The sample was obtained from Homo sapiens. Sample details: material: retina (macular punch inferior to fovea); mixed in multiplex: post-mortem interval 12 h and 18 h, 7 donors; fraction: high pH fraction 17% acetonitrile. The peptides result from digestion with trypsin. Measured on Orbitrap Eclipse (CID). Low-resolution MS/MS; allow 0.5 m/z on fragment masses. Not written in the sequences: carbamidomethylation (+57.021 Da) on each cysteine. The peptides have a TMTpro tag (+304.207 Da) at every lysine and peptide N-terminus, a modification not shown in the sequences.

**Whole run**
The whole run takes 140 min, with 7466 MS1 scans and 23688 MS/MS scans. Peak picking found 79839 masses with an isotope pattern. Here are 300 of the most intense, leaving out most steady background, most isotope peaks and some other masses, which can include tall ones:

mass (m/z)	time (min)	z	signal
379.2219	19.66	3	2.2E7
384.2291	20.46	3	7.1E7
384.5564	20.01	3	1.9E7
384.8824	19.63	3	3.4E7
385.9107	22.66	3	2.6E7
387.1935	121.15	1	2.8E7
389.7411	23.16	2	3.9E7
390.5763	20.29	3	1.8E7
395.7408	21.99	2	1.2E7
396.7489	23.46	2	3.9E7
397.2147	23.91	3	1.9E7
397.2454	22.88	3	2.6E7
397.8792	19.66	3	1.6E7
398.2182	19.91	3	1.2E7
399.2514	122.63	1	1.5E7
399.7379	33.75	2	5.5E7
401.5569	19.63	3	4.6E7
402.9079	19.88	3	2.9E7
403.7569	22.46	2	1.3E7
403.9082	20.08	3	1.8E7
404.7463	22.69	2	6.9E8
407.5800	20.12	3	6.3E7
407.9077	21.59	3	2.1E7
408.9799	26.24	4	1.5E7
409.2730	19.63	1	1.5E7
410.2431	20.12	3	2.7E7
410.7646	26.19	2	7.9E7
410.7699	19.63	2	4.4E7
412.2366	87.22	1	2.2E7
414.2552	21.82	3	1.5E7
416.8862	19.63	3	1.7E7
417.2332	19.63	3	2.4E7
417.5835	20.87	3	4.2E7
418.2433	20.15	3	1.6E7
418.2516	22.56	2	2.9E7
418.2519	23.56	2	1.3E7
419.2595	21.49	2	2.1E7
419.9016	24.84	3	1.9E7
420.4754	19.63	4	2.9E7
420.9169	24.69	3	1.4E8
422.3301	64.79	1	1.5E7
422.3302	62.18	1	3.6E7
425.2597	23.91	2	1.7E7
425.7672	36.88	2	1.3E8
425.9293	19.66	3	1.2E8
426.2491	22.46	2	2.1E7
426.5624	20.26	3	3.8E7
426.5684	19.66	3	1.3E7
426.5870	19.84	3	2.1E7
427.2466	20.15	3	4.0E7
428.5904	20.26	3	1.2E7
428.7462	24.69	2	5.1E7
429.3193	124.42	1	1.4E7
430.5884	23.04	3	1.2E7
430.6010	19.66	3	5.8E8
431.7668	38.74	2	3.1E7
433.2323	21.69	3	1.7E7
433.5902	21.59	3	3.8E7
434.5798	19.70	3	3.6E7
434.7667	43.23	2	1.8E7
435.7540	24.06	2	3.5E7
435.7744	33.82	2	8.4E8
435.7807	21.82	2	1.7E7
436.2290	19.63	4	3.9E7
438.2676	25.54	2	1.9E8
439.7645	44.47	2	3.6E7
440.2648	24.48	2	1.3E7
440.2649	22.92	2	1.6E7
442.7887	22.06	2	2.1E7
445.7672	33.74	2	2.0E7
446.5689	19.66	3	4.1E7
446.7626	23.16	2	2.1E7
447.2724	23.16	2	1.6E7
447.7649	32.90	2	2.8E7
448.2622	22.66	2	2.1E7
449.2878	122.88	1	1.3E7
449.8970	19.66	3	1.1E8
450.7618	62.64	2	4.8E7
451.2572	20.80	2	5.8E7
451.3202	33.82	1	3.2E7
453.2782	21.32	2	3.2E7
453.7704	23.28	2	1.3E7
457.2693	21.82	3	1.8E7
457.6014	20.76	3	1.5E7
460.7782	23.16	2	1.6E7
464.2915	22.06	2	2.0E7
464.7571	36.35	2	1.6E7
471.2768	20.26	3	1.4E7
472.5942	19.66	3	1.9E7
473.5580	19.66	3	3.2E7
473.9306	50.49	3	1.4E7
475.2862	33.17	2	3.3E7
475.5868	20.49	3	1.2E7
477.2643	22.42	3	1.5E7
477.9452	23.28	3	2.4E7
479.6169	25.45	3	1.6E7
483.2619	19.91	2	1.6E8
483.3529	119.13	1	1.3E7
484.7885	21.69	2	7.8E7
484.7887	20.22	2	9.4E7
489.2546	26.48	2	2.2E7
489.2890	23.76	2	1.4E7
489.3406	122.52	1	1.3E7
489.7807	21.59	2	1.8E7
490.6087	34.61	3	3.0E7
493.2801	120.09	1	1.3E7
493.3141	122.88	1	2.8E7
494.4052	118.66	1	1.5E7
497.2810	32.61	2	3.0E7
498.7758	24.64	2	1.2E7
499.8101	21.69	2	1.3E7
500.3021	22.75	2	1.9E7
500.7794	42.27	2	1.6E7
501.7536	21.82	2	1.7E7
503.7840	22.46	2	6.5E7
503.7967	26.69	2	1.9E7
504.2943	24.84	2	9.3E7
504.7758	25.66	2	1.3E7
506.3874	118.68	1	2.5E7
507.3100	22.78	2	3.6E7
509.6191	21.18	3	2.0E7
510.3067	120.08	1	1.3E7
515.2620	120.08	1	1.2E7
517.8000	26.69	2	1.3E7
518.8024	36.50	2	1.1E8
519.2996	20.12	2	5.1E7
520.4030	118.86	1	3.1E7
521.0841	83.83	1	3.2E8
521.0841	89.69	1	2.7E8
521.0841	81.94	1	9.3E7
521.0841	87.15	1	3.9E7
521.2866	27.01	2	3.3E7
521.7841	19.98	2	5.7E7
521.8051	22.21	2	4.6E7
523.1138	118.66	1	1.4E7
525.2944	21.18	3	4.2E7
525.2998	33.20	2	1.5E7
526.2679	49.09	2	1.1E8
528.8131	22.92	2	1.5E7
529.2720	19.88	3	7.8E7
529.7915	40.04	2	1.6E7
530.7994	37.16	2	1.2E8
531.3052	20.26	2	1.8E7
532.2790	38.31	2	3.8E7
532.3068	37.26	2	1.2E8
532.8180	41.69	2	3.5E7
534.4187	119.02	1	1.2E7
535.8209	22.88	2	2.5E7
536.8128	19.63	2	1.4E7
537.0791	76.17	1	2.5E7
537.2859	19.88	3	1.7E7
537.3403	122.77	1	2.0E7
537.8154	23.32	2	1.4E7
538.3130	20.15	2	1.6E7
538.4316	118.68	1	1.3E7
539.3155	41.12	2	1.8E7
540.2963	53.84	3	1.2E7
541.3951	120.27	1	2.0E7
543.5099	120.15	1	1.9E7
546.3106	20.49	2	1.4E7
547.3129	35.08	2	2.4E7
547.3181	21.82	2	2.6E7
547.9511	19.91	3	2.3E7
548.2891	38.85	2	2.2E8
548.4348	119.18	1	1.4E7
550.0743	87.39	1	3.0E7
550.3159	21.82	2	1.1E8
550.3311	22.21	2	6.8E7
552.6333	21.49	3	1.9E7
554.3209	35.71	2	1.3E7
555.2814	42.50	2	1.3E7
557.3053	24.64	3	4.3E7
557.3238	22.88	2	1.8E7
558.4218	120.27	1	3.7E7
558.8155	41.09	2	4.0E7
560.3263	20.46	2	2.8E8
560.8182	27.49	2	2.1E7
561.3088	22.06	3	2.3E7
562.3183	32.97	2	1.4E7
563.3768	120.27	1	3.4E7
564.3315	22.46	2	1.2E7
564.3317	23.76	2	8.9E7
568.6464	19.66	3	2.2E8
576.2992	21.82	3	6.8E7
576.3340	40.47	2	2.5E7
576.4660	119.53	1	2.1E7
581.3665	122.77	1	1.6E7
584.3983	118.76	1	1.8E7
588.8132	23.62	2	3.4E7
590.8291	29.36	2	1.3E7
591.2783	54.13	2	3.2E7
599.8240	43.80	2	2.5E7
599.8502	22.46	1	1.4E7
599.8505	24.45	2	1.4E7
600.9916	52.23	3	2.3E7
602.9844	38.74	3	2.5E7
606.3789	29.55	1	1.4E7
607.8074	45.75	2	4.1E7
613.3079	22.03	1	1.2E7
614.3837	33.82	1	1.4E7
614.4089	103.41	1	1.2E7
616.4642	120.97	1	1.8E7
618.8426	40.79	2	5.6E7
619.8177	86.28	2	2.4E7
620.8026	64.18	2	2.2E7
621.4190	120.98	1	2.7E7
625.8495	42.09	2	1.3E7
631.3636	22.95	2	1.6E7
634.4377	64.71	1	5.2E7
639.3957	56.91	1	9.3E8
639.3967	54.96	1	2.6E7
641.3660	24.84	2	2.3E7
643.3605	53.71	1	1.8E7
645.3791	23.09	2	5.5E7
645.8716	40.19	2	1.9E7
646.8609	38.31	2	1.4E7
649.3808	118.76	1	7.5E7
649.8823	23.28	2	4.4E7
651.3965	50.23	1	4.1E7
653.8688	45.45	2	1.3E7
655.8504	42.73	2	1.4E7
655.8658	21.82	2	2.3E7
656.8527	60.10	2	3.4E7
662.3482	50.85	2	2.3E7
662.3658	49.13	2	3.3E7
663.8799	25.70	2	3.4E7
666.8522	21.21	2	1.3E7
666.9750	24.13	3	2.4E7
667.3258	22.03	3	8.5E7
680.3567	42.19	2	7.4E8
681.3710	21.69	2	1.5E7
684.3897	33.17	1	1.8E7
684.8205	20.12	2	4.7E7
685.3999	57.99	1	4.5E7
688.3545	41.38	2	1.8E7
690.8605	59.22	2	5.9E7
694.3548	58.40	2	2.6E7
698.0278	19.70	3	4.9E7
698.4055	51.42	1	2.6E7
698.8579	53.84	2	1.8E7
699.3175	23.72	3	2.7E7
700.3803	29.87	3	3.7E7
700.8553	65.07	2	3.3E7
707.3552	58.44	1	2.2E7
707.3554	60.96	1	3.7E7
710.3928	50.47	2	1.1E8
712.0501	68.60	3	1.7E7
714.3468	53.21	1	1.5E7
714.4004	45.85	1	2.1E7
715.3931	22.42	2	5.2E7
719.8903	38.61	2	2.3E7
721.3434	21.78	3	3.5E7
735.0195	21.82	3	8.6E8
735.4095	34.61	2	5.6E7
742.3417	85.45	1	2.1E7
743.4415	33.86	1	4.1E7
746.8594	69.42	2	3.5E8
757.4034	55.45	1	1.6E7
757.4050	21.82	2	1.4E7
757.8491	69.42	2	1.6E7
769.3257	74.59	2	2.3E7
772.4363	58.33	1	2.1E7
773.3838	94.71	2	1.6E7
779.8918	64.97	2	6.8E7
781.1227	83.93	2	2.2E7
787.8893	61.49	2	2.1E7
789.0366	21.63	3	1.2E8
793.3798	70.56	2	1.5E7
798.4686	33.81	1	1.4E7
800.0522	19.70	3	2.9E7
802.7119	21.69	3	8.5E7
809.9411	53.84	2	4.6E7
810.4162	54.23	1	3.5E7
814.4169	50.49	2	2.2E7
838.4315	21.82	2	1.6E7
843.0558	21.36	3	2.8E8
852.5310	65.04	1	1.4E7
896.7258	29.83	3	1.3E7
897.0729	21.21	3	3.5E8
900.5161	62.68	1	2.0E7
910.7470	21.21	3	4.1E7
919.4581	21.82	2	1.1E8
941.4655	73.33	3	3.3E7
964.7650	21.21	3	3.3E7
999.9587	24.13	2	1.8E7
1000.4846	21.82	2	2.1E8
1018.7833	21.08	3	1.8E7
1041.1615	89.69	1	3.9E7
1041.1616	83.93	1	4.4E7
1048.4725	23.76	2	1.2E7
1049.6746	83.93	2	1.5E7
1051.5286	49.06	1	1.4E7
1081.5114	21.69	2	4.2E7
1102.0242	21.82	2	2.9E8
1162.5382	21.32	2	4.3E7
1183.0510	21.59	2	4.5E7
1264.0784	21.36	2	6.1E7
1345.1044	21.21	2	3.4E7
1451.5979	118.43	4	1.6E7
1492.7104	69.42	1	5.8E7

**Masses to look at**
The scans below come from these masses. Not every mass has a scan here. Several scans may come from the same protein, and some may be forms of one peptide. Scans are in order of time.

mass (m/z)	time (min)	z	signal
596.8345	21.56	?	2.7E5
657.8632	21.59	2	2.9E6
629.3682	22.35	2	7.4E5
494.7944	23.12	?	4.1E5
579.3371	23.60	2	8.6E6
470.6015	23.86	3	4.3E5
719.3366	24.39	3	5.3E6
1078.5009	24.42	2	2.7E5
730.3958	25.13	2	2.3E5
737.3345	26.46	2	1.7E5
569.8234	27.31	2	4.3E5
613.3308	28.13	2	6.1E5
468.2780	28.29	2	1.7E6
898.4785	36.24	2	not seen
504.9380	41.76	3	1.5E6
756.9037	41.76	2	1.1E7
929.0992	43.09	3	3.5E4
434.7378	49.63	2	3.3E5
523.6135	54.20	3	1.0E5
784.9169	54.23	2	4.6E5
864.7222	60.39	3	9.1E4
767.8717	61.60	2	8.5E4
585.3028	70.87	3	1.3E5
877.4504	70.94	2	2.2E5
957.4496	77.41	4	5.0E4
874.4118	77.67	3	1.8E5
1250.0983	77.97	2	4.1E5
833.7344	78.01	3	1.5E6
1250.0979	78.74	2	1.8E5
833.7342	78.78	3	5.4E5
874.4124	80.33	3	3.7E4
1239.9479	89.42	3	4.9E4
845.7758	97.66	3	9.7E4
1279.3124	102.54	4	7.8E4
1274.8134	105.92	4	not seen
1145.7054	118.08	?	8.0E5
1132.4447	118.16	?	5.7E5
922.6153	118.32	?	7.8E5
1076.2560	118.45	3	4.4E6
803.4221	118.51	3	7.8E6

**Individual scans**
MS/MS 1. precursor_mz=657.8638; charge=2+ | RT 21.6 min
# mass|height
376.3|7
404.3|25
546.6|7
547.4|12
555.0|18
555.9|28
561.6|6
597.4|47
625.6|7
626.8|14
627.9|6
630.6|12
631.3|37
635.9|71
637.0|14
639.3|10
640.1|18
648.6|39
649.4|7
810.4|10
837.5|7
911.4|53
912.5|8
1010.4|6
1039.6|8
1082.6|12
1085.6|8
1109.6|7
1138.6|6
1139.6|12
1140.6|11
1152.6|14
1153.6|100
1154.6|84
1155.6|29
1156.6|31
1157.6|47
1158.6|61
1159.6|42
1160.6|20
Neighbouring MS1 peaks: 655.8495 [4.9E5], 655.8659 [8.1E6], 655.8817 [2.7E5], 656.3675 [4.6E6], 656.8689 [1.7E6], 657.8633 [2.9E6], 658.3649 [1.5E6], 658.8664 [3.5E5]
Shortlist:
  VTSGSTTTTR (confidence 99%)
Peak assignments: {"810.4": "y8", "911.4": "y9", "404.3": "b1", "837.5": "b6", "1039.6": "b8", "631.3": "b4-H2O", "376.3": "a1", "648.6": "parent-H2O²⁺", "912.5": "y9 isotope"}

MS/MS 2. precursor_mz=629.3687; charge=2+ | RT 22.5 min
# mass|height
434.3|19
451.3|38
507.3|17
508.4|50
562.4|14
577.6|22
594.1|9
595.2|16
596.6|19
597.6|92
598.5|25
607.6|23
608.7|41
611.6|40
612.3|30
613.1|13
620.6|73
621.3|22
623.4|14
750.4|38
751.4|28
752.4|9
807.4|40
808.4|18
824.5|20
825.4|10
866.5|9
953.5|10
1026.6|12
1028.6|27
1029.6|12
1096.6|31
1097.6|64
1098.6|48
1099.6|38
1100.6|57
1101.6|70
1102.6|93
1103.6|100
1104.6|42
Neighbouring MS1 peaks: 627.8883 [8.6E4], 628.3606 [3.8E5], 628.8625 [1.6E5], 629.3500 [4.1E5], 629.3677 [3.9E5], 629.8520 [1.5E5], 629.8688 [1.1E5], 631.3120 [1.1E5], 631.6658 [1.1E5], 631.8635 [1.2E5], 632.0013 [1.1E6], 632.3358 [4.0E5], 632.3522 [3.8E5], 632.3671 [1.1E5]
Shortlist:
  DSSGVGK (confidence 70%)
Peak assignments: {"451.3": "y1", "508.4": "y2", "751.4": "y5", "507.3": "b2", "750.4": "b5", "807.4": "b6", "434.3": "y1-NH3", "620.6": "parent-H2O²⁺", "752.4": "y5 isotope", "808.4": "b6 isotope"}

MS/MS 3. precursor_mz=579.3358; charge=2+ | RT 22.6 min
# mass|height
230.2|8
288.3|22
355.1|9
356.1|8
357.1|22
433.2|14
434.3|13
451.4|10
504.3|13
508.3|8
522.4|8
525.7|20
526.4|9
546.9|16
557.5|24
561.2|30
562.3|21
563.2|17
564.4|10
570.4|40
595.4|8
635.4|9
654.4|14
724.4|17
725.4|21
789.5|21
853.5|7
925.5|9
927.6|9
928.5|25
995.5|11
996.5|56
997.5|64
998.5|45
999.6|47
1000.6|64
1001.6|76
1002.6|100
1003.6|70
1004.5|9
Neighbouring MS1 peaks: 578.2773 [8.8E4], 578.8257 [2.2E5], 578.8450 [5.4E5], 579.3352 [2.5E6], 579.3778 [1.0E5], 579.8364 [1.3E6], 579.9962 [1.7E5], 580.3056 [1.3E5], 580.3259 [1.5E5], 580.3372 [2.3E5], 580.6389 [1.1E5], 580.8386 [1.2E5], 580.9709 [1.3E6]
Shortlist:
  QAPTSPPR (confidence 90%)
Peak assignments: {"557.5": "y5", "654.4": "y6", "725.4": "y7", "433.2": "b1", "504.3": "b2", "789.5": "b5", "570.4": "parent-H2O²⁺"}

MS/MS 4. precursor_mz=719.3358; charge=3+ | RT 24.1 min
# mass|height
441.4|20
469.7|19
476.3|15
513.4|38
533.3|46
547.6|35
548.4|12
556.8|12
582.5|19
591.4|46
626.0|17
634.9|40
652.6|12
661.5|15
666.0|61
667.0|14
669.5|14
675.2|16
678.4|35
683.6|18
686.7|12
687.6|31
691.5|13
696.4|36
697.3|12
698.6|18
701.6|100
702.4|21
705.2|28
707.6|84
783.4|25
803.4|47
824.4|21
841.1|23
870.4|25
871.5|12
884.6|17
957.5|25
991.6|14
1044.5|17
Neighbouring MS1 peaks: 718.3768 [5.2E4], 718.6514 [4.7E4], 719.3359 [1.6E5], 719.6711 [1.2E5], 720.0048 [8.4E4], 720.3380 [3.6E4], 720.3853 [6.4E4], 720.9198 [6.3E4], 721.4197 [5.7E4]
Shortlist:
  NQGGYGGSSSSSSYGSGR(cit)R (confidence 85%)
Peak assignments: {"476.3": "y4", "533.3": "y5", "696.4": "y6", "783.4": "y7", "870.4": "y8", "957.5": "y9", "1044.5": "y10", "661.5": "b4", "824.4": "b5", "556.8": "b9²⁺", "687.6": "b12²⁺", "841.1": "b15²⁺", "884.6": "b16²⁺", "991.6": "b18²⁺", "591.4": "b10-H2O²⁺", "634.9": "b11-H2O²⁺", "803.4": "b14-H2O²⁺", "678.4": "b12-H2O²⁺ or y6-H2O", "697.3": "y6 isotope", "871.5": "y8 isotope"}

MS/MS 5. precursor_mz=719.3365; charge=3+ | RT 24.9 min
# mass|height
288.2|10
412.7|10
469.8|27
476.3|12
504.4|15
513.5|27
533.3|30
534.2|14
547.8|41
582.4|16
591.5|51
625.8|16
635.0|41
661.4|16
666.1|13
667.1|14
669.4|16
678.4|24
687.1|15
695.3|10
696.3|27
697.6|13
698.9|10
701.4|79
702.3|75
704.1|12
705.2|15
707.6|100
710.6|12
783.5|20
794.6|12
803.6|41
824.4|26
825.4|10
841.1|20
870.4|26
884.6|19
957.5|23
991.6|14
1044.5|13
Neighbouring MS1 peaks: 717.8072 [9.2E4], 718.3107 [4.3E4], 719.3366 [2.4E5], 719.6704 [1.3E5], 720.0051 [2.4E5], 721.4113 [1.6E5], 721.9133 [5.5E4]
Same precursor as scan 4. Recurring here: that scan's b18²⁺, y4, y5, y6, y7, y8, y9 and y10.
Shortlist:
  NQGGYGGSSSSSSYGSGR(cit)R (confidence 90%)
Peak assignments: {"476.3": "y4", "533.3": "y5", "696.3": "y6", "783.5": "y7", "870.4": "y8", "957.5": "y9", "1044.5": "y10", "667.1": "y14²⁺", "661.4": "b4", "824.4": "b5", "841.1": "b15²⁺", "884.6": "b16²⁺", "991.6": "b18²⁺", "547.8": "b9-H2O²⁺", "591.5": "b10-H2O²⁺", "635.0": "b11-H2O²⁺", "803.6": "b14-H2O²⁺", "678.4": "b12-H2O²⁺ or y6-H2O", "534.2": "y5 isotope", "825.4": "b5 isotope"}

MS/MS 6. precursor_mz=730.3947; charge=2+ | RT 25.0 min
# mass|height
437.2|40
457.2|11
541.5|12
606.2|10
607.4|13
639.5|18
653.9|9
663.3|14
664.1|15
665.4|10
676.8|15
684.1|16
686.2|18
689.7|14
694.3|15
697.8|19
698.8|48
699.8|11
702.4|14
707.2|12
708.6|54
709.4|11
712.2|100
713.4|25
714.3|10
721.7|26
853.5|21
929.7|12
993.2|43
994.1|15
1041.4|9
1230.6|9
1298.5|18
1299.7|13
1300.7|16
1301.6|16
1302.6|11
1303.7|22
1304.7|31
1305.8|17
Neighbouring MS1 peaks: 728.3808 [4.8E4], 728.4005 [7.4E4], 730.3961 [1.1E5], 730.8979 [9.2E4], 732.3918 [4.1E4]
Shortlist:
  NTSPGPVSSPGR (confidence 90%)
Peak assignments: {"853.5": "y9", "1041.4": "y11", "607.4": "b3", "686.2": "b4-H2O", "721.7": "parent-H2O²⁺"}

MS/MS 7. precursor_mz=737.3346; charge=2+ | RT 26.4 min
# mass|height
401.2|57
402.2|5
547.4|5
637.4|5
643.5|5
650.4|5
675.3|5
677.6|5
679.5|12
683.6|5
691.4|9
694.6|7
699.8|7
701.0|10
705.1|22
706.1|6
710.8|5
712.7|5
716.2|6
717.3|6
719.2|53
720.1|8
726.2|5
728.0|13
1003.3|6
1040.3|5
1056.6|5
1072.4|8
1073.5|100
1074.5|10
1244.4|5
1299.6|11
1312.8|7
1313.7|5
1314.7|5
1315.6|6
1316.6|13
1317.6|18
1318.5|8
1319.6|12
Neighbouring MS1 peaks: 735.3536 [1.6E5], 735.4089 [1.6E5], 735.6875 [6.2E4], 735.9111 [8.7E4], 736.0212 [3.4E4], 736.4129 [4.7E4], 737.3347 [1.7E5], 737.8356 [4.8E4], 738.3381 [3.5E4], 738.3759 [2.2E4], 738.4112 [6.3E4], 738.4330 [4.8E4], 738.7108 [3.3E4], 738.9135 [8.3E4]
Shortlist:
  ESNCYDPER (confidence 45%)
Peak assignments: {"401.2": "y3", "679.5": "y5", "1040.3": "y8", "1073.5": "b6", "1299.6": "b8", "1056.6": "b6-NH3", "728.0": "parent-H2O²⁺", "402.2": "y3 isotope", "1074.5": "b6 isotope"}

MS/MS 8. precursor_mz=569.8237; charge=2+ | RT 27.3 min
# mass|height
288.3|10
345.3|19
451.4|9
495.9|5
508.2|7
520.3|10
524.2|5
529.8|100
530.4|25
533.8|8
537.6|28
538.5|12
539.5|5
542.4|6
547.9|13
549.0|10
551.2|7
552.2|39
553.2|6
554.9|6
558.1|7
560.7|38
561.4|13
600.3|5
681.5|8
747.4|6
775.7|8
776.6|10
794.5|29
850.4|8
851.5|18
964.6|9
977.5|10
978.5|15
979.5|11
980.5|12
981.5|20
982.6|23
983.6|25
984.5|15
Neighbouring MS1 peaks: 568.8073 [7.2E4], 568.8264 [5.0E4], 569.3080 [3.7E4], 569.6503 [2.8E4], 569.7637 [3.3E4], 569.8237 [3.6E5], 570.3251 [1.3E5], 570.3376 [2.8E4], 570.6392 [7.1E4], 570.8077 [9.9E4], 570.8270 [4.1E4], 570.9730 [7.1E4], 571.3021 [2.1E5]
Shortlist:
  SSVSEGIR (confidence 50%)
  SSTVDGLR (confidence 45%)
Peak assignments, taking the likeliest candidate: {"288.3": "y2", "345.3": "y3", "561.4": "y5", "747.4": "y7", "794.5": "b5", "851.5": "b6", "964.6": "b7", "451.4": "a2", "560.7": "parent-H2O²⁺"}

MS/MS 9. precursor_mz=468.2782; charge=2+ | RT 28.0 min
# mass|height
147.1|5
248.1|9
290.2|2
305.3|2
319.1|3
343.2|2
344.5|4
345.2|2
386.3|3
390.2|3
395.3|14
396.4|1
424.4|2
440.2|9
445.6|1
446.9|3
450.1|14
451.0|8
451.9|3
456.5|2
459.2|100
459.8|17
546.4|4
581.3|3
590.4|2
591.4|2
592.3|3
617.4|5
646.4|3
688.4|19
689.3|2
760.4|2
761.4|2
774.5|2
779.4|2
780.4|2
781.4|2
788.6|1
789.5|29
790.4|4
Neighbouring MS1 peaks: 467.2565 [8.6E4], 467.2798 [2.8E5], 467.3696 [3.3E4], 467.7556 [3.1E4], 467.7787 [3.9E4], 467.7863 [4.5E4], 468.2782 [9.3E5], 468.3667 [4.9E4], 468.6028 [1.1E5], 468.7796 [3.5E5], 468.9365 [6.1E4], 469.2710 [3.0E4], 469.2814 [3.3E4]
Shortlist:
  AAVAATQ (confidence 70%)
Peak assignments: {"147.1": "y1", "248.1": "y2", "319.1": "y3", "390.2": "y4", "546.4": "b3", "617.4": "b4", "688.4": "b5", "789.5": "b6", "459.2": "parent-H2O²⁺", "689.3": "b5 isotope", "790.4": "b6 isotope"}

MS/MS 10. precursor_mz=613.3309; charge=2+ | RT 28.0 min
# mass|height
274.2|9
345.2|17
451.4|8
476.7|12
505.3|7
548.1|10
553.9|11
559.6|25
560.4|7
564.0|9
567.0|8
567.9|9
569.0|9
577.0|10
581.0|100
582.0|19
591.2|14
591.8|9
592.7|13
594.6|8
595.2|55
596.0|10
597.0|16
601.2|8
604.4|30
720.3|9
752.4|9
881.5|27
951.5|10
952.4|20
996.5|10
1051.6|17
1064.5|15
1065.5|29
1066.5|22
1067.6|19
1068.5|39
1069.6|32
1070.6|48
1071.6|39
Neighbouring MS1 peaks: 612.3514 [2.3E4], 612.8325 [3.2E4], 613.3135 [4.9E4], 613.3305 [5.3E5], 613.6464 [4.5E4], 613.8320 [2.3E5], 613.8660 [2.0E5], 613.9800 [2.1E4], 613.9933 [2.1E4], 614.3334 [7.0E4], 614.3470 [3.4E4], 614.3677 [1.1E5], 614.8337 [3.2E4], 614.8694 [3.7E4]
Shortlist:
  SCTVEAVR (confidence 90%)
Peak assignments: {"274.2": "y2", "345.2": "y3", "752.4": "b4", "881.5": "b5", "952.4": "b6", "1051.6": "b7", "604.4": "parent-H2O²⁺"}

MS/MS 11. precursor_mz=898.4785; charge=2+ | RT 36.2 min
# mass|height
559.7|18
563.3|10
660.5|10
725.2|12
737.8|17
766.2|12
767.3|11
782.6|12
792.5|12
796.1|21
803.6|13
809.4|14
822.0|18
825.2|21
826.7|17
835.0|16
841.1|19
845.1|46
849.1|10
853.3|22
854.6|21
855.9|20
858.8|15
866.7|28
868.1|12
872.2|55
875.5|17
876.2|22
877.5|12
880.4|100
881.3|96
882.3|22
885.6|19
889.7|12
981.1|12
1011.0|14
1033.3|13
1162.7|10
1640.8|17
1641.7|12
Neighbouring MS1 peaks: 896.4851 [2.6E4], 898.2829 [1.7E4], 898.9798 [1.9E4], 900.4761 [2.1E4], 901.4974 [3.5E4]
Shortlist:
  AASTASTNSAIINDR (confidence 60%)
  SQEM(ox)GGAERALVAR via the M+1 peak (confidence 10%)
Peak assignments, taking the likeliest candidate: {"889.7": "parent-H2O²⁺"}

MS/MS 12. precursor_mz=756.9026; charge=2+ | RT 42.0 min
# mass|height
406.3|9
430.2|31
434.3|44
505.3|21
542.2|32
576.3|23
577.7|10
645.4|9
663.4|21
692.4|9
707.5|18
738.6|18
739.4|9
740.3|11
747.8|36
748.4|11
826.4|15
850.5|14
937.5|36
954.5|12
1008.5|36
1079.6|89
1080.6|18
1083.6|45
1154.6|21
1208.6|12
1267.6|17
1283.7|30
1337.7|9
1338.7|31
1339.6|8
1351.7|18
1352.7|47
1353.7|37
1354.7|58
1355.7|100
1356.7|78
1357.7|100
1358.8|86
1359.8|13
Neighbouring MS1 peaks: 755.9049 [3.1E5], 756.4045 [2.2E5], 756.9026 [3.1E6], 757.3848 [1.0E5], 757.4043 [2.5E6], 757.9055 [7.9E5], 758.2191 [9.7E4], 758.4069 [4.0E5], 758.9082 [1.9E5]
Shortlist:
  EAASYQEALAR (confidence 99%)
Peak assignments: {"430.2": "y4", "850.5": "y7", "937.5": "y8", "1008.5": "y9", "1079.6": "y10", "434.3": "b1", "505.3": "b2", "576.3": "b3", "663.4": "b4", "826.4": "b5", "954.5": "b6", "1083.6": "b7", "1154.6": "b8", "1267.6": "b9", "1338.7": "b10", "645.4": "b4-H2O", "406.3": "a1", "747.8": "parent-H2O²⁺", "1080.6": "y10 isotope", "1339.6": "b10 isotope"}

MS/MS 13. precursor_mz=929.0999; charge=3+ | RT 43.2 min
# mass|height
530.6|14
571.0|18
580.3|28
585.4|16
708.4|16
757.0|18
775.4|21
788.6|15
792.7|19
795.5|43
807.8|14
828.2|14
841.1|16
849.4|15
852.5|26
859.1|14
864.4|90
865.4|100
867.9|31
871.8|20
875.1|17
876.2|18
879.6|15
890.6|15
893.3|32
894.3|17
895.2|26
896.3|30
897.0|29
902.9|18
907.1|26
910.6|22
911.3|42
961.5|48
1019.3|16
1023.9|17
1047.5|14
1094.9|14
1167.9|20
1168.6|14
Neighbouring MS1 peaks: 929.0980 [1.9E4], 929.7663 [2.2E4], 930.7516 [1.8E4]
Shortlist:
  EDEGEPGDEGQLEDEGSQEK (confidence 90%)
Peak assignments: {"580.3": "y2", "708.4": "y3", "795.5": "y4", "852.5": "y5", "864.4": "b5", "902.9": "b14²⁺", "961.5": "b6 or y15²⁺"}

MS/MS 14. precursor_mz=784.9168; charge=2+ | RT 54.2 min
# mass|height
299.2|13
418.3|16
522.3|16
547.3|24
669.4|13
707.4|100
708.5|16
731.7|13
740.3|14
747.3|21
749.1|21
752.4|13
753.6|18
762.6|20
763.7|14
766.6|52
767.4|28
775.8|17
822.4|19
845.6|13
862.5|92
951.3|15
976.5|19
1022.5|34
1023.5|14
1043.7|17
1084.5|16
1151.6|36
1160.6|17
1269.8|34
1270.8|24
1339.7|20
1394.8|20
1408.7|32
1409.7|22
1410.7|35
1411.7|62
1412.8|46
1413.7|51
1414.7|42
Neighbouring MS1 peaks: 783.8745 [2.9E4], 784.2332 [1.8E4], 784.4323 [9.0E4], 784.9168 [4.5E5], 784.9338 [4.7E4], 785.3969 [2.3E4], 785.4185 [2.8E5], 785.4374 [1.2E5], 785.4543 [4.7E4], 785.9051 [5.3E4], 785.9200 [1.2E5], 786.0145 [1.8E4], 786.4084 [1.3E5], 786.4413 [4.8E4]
Shortlist:
  LEAEN(deam)NLAAYR (confidence 98%)
Peak assignments: {"707.4": "y6", "822.4": "y7", "951.3": "y8", "1022.5": "y9", "1151.6": "y10", "418.3": "b1", "547.3": "b2", "862.5": "b5", "976.5": "b6", "1160.6": "b8", "1394.8": "b10", "775.8": "parent-H2O²⁺", "708.5": "y6 isotope", "1023.5": "y9 isotope"}

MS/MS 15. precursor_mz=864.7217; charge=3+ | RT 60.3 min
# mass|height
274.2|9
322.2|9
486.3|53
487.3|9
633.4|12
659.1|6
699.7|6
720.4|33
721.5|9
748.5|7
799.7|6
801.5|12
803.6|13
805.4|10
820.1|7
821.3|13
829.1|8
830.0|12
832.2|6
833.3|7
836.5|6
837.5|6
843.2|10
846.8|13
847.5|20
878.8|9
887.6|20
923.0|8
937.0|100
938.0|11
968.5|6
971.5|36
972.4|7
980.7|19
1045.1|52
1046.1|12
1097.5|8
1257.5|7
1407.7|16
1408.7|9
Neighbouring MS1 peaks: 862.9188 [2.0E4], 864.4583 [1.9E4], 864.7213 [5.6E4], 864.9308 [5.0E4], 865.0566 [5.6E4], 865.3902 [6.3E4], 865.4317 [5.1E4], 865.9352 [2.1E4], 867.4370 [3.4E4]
Shortlist:
  DQAGEYECSAENDVSFPDVR (confidence 90%)
Peak assignments: {"274.2": "y2", "486.3": "y4", "633.4": "y5", "720.4": "y6", "748.5": "y13²⁺", "805.4": "b5", "968.5": "b6", "1097.5": "b7", "1257.5": "b8", "830.0": "b12²⁺", "887.6": "b13²⁺", "937.0": "b14²⁺", "980.7": "b15²⁺", "801.5": "y7-H2O", "971.5": "b15-H2O²⁺", "1045.1": "b16-H2O²⁺", "487.3": "y4 isotope", "721.5": "y6 isotope"}

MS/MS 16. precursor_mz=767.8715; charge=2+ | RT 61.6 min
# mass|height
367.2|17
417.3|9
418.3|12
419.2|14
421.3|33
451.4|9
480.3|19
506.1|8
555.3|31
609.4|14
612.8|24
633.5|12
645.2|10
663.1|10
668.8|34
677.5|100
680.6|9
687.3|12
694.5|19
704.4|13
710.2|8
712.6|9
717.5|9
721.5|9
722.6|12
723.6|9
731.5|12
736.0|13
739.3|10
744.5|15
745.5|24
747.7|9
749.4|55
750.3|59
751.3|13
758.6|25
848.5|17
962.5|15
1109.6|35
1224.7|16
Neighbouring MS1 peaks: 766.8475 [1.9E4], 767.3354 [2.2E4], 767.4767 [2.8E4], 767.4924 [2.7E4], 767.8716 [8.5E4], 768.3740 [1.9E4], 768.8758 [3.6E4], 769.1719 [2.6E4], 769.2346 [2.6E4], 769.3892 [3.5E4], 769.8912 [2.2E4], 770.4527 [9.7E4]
Shortlist:
  LTNSQNFDEY (confidence 99%)
Peak assignments: {"687.3": "y5", "418.3": "b1", "633.5": "b3", "848.5": "b5", "962.5": "b6", "1109.6": "b7", "1224.7": "b8"}

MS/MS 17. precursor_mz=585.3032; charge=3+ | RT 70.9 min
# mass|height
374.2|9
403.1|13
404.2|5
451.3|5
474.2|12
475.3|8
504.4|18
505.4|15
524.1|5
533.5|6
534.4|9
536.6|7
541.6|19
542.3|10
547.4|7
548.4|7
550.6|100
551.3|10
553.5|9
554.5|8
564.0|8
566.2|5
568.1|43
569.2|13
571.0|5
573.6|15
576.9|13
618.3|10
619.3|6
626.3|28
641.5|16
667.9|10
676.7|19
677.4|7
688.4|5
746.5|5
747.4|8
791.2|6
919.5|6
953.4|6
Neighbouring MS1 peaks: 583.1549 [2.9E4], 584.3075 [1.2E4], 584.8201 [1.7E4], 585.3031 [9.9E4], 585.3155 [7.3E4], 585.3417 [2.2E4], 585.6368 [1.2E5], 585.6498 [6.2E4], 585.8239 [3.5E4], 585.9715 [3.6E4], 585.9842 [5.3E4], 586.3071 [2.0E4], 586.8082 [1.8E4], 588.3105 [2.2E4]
Shortlist:
  LEAEGDFDVADLR (confidence 99%)
Peak assignments: {"403.1": "y3", "474.2": "y4", "688.4": "y6", "504.4": "y9²⁺", "547.4": "b2", "618.3": "b3", "747.4": "b4", "919.5": "b6", "676.7": "b10²⁺", "451.3": "b6-H2O²⁺"}

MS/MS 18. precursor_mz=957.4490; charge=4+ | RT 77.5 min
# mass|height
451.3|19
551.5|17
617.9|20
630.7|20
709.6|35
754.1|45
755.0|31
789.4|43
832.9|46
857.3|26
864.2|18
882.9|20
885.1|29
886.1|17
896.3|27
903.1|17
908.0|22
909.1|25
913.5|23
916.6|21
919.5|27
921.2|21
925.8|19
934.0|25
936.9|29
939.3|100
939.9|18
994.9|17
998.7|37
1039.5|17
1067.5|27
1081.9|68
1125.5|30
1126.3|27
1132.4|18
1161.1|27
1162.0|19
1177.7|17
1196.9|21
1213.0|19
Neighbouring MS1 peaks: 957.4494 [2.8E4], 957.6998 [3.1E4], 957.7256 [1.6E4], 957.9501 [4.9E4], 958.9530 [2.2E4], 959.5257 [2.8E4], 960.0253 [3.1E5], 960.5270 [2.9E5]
Shortlist:
  STAPSAAASASASAAASS(ph)PAGGGAEALELLEHCGVCR (confidence 50%)
Peak assignments: {"998.7": "y19²⁺", "1081.9": "y20²⁺", "1125.5": "y21²⁺", "1161.1": "y22²⁺", "1196.9": "y23²⁺", "754.1": "b15²⁺", "916.6": "b18²⁺", "789.4": "y24-H3PO4³⁺ or b16²⁺"}

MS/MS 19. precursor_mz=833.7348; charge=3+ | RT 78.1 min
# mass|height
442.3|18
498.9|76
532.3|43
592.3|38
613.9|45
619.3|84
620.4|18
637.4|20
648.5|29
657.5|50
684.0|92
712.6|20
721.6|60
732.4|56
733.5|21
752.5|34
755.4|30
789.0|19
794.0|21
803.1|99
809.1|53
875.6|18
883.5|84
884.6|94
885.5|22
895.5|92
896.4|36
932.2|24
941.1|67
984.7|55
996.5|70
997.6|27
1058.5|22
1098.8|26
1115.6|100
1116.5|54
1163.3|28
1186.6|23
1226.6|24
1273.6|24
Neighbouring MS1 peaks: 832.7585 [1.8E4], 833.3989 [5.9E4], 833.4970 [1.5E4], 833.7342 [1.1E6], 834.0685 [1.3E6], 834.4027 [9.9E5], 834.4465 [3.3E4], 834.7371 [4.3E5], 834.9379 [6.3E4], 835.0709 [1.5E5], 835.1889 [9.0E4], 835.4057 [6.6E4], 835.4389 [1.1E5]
Shortlist:
  ASEYQLN(deam)DSAGYYLSDLER (confidence 95%)
Peak assignments: {"532.3": "y4", "619.3": "y5", "732.4": "y6", "895.5": "y7", "1058.5": "y8", "1115.6": "y9", "1186.6": "y10", "1273.6": "y11", "637.4": "y11²⁺", "752.5": "y13²⁺", "809.1": "y14²⁺", "592.3": "b3", "755.4": "b4", "883.5": "b5", "442.3": "b5²⁺", "996.5": "b6", "1226.6": "b8", "657.5": "b9²⁺", "721.6": "b11²⁺", "803.1": "b12²⁺", "884.6": "b13²⁺", "941.1": "b14²⁺", "984.7": "b15²⁺", "1098.8": "b17²⁺", "1163.3": "b18²⁺", "648.5": "b9-H2O²⁺", "684.0": "b10-H2O²⁺", "712.6": "b11-H2O²⁺", "794.0": "b12-H2O²⁺", "875.6": "b13-H2O²⁺", "932.2": "b14-H2O²⁺", "620.4": "y5 isotope", "733.5": "y6 isotope", "896.4": "y7 isotope", "997.6": "b6 isotope", "1116.5": "y9 isotope"}

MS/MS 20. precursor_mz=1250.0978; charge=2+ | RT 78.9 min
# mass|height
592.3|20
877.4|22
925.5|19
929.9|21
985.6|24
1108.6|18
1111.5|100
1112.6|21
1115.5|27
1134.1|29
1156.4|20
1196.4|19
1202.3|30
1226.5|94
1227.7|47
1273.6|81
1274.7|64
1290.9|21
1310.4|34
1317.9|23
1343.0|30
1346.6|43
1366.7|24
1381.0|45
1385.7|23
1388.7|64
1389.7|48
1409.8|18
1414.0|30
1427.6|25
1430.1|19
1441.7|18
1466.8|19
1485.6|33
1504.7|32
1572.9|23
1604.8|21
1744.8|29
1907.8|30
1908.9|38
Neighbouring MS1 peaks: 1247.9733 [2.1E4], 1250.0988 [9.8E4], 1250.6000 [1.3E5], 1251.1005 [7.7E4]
Same neutral mass as scan 19, at another charge. The peaks in common include scan 19's b3, b8, y9 and y11.
Shortlist:
  ASEYQLN(deam)DSAGYYLSDLER (confidence 85%)
Peak assignments: {"1115.5": "y9", "1273.6": "y11", "1388.7": "y12", "1744.8": "y15", "1907.8": "y16", "592.3": "b3", "1111.5": "b7", "1226.5": "b8", "1441.7": "b11", "1604.8": "b12", "877.4": "y7-H2O", "1366.7": "b10-H2O", "1112.6": "b7 isotope", "1227.7": "b8 isotope", "1274.7": "y11 isotope", "1389.7": "y12 isotope", "1908.9": "y16 isotope"}

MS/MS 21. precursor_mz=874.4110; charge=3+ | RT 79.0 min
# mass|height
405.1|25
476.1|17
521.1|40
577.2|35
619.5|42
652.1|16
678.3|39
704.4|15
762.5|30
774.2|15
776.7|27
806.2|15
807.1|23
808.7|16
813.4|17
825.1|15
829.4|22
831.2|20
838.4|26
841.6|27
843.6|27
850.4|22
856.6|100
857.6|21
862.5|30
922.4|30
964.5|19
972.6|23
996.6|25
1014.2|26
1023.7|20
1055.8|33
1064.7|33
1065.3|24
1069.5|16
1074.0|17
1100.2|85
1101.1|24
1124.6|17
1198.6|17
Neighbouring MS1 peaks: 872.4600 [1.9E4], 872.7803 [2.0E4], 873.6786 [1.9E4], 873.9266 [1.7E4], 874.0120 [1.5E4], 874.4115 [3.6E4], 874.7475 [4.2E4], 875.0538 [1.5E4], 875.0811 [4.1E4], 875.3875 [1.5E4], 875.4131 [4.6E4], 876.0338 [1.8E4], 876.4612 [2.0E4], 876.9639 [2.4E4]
Shortlist:
  NTEISFQLGEEFDETTADDR (confidence 99%)
Peak assignments: {"405.1": "y3", "476.1": "y4", "577.2": "y5", "678.3": "y6", "922.4": "y8", "1069.5": "y9", "1198.6": "y10", "813.4": "y14²⁺", "762.5": "b4", "996.6": "b6", "1124.6": "b7", "619.5": "b8²⁺", "850.4": "b12²⁺", "972.6": "b14²⁺", "1074.0": "b16²⁺", "841.6": "b12-H2O²⁺", "1014.2": "b15-H2O²⁺", "1064.7": "b16-H2O²⁺", "1100.2": "b17-H2O²⁺"}

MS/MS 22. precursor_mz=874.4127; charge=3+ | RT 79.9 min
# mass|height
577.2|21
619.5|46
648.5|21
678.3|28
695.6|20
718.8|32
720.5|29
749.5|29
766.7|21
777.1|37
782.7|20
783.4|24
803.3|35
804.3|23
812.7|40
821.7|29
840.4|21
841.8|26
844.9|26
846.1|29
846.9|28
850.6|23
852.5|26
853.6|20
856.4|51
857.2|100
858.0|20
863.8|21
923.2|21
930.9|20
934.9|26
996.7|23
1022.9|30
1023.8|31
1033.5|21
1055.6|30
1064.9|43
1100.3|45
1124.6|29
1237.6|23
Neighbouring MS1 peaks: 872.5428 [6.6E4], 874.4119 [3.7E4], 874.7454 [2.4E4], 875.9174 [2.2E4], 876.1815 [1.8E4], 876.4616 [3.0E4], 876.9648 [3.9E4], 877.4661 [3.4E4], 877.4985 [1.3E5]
The same precursor as scan 21. Recurring here: scan 21's b6, b7, b12²⁺, y5 and y6.
Shortlist:
  NTEISFQLGEEFDETTADDR (confidence 90%)
Peak assignments: {"577.2": "y5", "678.3": "y6", "749.5": "y13²⁺", "930.9": "y16²⁺", "996.7": "b6", "1124.6": "b7", "1237.6": "b8", "777.1": "b11²⁺", "850.6": "b12²⁺", "1022.9": "b15²⁺", "1100.3": "b17-H2O²⁺"}

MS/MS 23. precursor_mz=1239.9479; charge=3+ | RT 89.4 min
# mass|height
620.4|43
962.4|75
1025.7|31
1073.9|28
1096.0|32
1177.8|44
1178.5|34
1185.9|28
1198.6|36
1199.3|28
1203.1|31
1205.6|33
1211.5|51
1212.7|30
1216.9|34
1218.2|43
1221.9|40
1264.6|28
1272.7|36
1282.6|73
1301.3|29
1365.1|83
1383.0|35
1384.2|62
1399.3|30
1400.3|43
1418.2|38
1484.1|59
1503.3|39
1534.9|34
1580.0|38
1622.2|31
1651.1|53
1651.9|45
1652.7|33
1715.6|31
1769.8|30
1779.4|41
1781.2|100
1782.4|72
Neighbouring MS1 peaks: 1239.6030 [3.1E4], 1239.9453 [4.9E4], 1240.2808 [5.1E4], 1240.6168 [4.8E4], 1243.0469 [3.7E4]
Shortlist:
  STEESLSEDVFTESELSPIREELVSSDELR via the M+1 peak (confidence 60%)
Peak assignments: {"1218.2": "y21²⁺", "1384.2": "y24²⁺", "1484.1": "y26²⁺", "1282.6": "b9", "1400.3": "b22²⁺", "1651.1": "b27²⁺", "1715.6": "b28²⁺", "1264.6": "b9-H2O"}

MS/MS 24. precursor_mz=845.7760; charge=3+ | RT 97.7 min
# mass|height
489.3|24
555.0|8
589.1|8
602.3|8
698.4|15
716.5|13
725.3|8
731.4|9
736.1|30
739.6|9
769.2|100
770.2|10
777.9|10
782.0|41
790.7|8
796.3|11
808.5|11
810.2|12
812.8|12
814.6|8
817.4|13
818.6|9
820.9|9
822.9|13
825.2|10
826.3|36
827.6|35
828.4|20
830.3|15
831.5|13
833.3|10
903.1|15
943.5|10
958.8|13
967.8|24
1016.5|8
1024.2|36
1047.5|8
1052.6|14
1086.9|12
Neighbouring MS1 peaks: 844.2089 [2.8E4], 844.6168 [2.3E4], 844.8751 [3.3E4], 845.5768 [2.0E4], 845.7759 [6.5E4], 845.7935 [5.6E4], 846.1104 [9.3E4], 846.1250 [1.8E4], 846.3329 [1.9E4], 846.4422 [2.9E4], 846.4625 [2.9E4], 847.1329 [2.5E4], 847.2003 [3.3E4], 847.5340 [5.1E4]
Shortlist:
  IATETDQIGSEIIEELGEQR (confidence 90%)
Peak assignments: {"602.3": "y5", "731.4": "y6", "589.1": "b8²⁺", "725.3": "b11²⁺", "782.0": "b12²⁺", "903.1": "b14²⁺", "967.8": "b15²⁺", "1052.6": "b17²⁺", "716.5": "b11-H2O²⁺", "489.3": "y4 or b2", "1024.2": "y18²⁺ or b16²⁺"}

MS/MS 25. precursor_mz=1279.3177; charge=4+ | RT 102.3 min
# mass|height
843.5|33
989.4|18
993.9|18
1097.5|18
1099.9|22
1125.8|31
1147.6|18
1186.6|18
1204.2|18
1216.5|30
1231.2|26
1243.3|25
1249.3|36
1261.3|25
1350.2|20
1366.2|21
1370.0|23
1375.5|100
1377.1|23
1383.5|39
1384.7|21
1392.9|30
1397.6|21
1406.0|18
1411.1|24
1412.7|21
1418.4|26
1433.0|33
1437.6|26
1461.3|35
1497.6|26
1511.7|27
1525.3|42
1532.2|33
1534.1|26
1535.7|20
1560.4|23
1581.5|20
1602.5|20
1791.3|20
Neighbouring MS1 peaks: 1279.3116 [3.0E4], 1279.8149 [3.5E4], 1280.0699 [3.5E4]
Shortlist:
  EDFFPDYEENGTDLSGAGDPYLDDIDDEM(ox)DPEIEEAYEK via the M+2 peak (confidence 25%)
  EDFFPDYEENGTDLSGAGDP(ox)YLDDIDDEMDPEIEEAYEK via the M+2 peak (confidence 5%)
Peak assignments, taking the likeliest candidate: {"1375.5": "y20²⁺", "1433.0": "y21²⁺", "1461.3": "y22²⁺", "1525.3": "y24²⁺", "843.5": "b4", "1231.2": "b20²⁺", "1366.2": "y20-H2O²⁺"}

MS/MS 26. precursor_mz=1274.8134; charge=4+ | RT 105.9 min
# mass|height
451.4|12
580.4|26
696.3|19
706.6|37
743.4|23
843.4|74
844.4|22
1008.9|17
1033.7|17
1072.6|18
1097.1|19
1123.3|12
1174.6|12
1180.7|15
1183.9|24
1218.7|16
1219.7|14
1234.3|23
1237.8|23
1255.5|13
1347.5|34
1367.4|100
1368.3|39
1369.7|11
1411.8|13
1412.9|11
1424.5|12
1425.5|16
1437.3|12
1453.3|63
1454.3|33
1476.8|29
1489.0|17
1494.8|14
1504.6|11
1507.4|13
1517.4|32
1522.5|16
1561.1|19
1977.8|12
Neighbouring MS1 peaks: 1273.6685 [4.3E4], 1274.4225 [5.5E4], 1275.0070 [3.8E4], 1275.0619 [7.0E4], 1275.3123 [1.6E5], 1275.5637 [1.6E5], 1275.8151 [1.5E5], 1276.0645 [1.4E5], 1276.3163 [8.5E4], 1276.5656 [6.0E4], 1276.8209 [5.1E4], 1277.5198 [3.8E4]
Shortlist:
  EDFFPDYEENGTDLSGAGDPYLDDIDDEMDPEIEEAYEK (confidence 99%)
Peak assignments: {"451.4": "y1", "580.4": "y2", "743.4": "y3", "1072.6": "y6", "1411.8": "y9", "706.6": "y9²⁺", "1008.9": "y14²⁺", "1123.3": "y16²⁺", "1180.7": "y17²⁺", "1367.4": "y20²⁺", "1424.5": "y21²⁺", "1453.3": "y22²⁺", "1489.0": "y23²⁺", "1517.4": "y24²⁺", "1561.1": "y25²⁺", "696.3": "b3", "843.4": "b4", "1218.7": "b7", "1347.5": "b8", "1476.8": "b9", "844.4": "b4 isotope", "1219.7": "b7 isotope", "1412.9": "y9 isotope"}

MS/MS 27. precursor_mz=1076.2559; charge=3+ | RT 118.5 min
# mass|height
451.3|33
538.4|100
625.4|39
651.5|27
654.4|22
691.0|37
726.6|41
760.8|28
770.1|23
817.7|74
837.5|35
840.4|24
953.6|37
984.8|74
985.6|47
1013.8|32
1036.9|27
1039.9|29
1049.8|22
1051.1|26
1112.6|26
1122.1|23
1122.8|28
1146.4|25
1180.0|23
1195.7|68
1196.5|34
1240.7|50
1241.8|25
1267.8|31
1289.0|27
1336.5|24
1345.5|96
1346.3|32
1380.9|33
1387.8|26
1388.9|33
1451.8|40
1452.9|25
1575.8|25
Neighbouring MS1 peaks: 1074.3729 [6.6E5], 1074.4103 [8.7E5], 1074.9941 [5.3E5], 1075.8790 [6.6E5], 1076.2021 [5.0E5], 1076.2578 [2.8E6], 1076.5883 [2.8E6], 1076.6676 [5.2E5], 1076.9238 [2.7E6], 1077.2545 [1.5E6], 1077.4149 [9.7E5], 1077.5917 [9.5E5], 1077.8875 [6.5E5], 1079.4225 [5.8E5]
Shortlist:
  YSVWIGGSILASLSTFQQM(ox)WISK (confidence 99%)
Peak assignments: {"451.3": "y1", "538.4": "y2", "651.5": "y3", "837.5": "y4", "1112.6": "y6", "1240.7": "y7", "1387.8": "y8", "1575.8": "y10", "1036.9": "y15²⁺", "654.4": "b3", "840.4": "b4", "953.6": "b5", "1267.8": "b9", "1451.8": "b11", "726.6": "b11²⁺", "770.1": "b12²⁺", "1122.1": "b18²⁺", "1195.7": "b19²⁺", "1289.0": "b20²⁺", "1345.5": "b21²⁺", "1388.9": "b22²⁺", "817.7": "b13-H2O²⁺", "1336.5": "b21-H2O²⁺ or y21²⁺", "1241.8": "y7 isotope", "1452.9": "b11 isotope"}

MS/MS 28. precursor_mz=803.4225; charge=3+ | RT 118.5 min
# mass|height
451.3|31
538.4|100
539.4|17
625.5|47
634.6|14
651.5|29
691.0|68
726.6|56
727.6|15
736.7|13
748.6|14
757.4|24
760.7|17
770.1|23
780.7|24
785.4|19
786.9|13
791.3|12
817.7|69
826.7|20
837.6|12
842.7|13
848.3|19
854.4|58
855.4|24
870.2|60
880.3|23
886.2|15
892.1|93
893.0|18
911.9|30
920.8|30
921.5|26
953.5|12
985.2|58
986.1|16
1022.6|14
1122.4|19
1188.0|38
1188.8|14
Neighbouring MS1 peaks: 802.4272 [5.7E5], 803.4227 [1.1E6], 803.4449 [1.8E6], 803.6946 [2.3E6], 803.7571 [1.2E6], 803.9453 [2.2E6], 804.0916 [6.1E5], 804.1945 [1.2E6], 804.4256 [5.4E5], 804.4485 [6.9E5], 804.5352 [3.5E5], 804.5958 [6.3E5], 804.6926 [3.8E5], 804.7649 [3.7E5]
Compared with scan 27, the neutral mass is about 818.50 Da lighter. Shared peaks include that scan's b5, b11²⁺, b12²⁺ and b18²⁺. Moved by the same mass: scan 27's y10 to 757.4 (y6 here).
Shortlist:
  YSVWIGGSILASLSTFQQM(ox) (confidence 60%)
Peak assignments: {"757.4": "y6", "953.5": "b5", "634.6": "b9²⁺", "691.0": "b10²⁺", "726.6": "b11²⁺", "770.1": "b12²⁺", "826.7": "b13²⁺", "920.8": "b15²⁺", "1122.4": "b18²⁺", "625.5": "b9-H2O²⁺", "817.7": "b13-H2O²⁺", "985.2": "b16-H2O²⁺", "870.2": "b14²⁺ or y7"}

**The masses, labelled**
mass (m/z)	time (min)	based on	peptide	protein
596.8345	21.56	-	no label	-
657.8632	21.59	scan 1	VTSGSTTTTR	FGA
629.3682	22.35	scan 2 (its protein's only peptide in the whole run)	DSSGVGK (uncertain)	HAUS8, if the peptide is right (rests on one peptide)
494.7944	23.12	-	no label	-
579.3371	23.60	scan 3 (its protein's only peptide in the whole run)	QAPTSPPR	IGSF8 (rests on one peptide)
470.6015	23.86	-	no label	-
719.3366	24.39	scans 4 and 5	NQGGYGGSSSSSSYGSGR(cit)R	HNRNPA1 (or a close relative)
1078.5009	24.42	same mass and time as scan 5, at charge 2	NQGGYGGSSSSSSYGSGR(cit)R	HNRNPA1 (or a close relative)
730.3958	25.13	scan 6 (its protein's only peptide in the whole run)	NTSPGPVSSPGR	PRR36 (rests on one peptide)
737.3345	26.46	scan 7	ESNCYDPER (only a guess)	CLTC, if the peptide is right
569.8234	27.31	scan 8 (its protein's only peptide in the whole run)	SSVSEGIR (uncertain)	COG2, if the peptide is right (rests on one peptide)
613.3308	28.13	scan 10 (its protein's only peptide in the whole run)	SCTVEAVR	CROT (rests on one peptide)
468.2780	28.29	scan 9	AAVAATQ (uncertain)	SLC25A12, if the peptide is right
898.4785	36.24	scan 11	AASTASTNSAIINDR (uncertain)	CNGB1 (or a close relative), if the peptide is right
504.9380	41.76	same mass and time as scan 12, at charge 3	EAASYQEALAR	GFAP
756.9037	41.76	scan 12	EAASYQEALAR	GFAP
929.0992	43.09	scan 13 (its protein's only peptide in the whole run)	EDEGEPGDEGQLEDEGSQEK	TCEAL3 (rests on one peptide)
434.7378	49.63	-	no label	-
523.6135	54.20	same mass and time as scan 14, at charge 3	LEAEN(deam)NLAAYR	GFAP
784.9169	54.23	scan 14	LEAEN(deam)NLAAYR	GFAP
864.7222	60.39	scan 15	DQAGEYECSAENDVSFPDVR	NEGR1
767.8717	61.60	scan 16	LTNSQNFDEY	FABP7
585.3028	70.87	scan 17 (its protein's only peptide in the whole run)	LEAEGDFDVADLR	RGS9BP (rests on one peptide)
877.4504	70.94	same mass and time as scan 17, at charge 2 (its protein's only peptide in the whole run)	LEAEGDFDVADLR	RGS9BP (rests on one peptide)
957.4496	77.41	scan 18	STAPSAAASASASAAASS(ph)PAGGGAEALELLEHCGVCR (only a guess)	TRIM28, if the peptide is right
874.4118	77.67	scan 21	NTEISFQLGEEFDETTADDR	FABP7
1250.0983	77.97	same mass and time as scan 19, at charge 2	ASEYQLN(deam)DSAGYYLSDLER	GNAT1
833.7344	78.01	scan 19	ASEYQLN(deam)DSAGYYLSDLER	GNAT1
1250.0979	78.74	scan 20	ASEYQLN(deam)DSAGYYLSDLER	GNAT1
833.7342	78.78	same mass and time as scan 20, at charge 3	ASEYQLN(deam)DSAGYYLSDLER	GNAT1
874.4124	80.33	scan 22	NTEISFQLGEEFDETTADDR	FABP7
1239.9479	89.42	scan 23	STEESLSEDVFTESELSPIREELVSSDELR via the M+1 peak (uncertain)	OXR1, if the peptide is right
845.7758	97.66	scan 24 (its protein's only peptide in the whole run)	IATETDQIGSEIIEELGEQR	VTI1B (rests on one peptide)
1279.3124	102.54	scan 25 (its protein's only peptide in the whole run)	EDFFPDYEENGTDLSGAGDPYLDDIDDEM(ox)DPEIEEAYEK via the M+2 peak (only a guess)	PAIP1, if the peptide is right (rests on one peptide)
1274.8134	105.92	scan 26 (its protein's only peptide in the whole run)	EDFFPDYEENGTDLSGAGDPYLDDIDDEMDPEIEEAYEK	PAIP1 (rests on one peptide)
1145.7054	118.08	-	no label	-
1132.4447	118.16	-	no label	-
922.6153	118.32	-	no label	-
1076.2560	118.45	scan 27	YSVWIGGSILASLSTFQQM(ox)WISK	ACTG1 (or a close relative)
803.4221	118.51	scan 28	YSVWIGGSILASLSTFQQM(ox) (uncertain)	ACTG1 (or a close relative), if the peptide is right

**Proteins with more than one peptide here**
- Scans 12 and 14: 2 peptides of Glial fibrillary acidic protein (GFAP, P14136). These scans cover residues 163-173 and 320-330 of its 432 residues.
- Scans 16, 21 and 22: 2 peptides of Fatty acid-binding protein, brain (FABP7, O15540). These scans cover residues 11-20 and 60-79 of its 132 residues.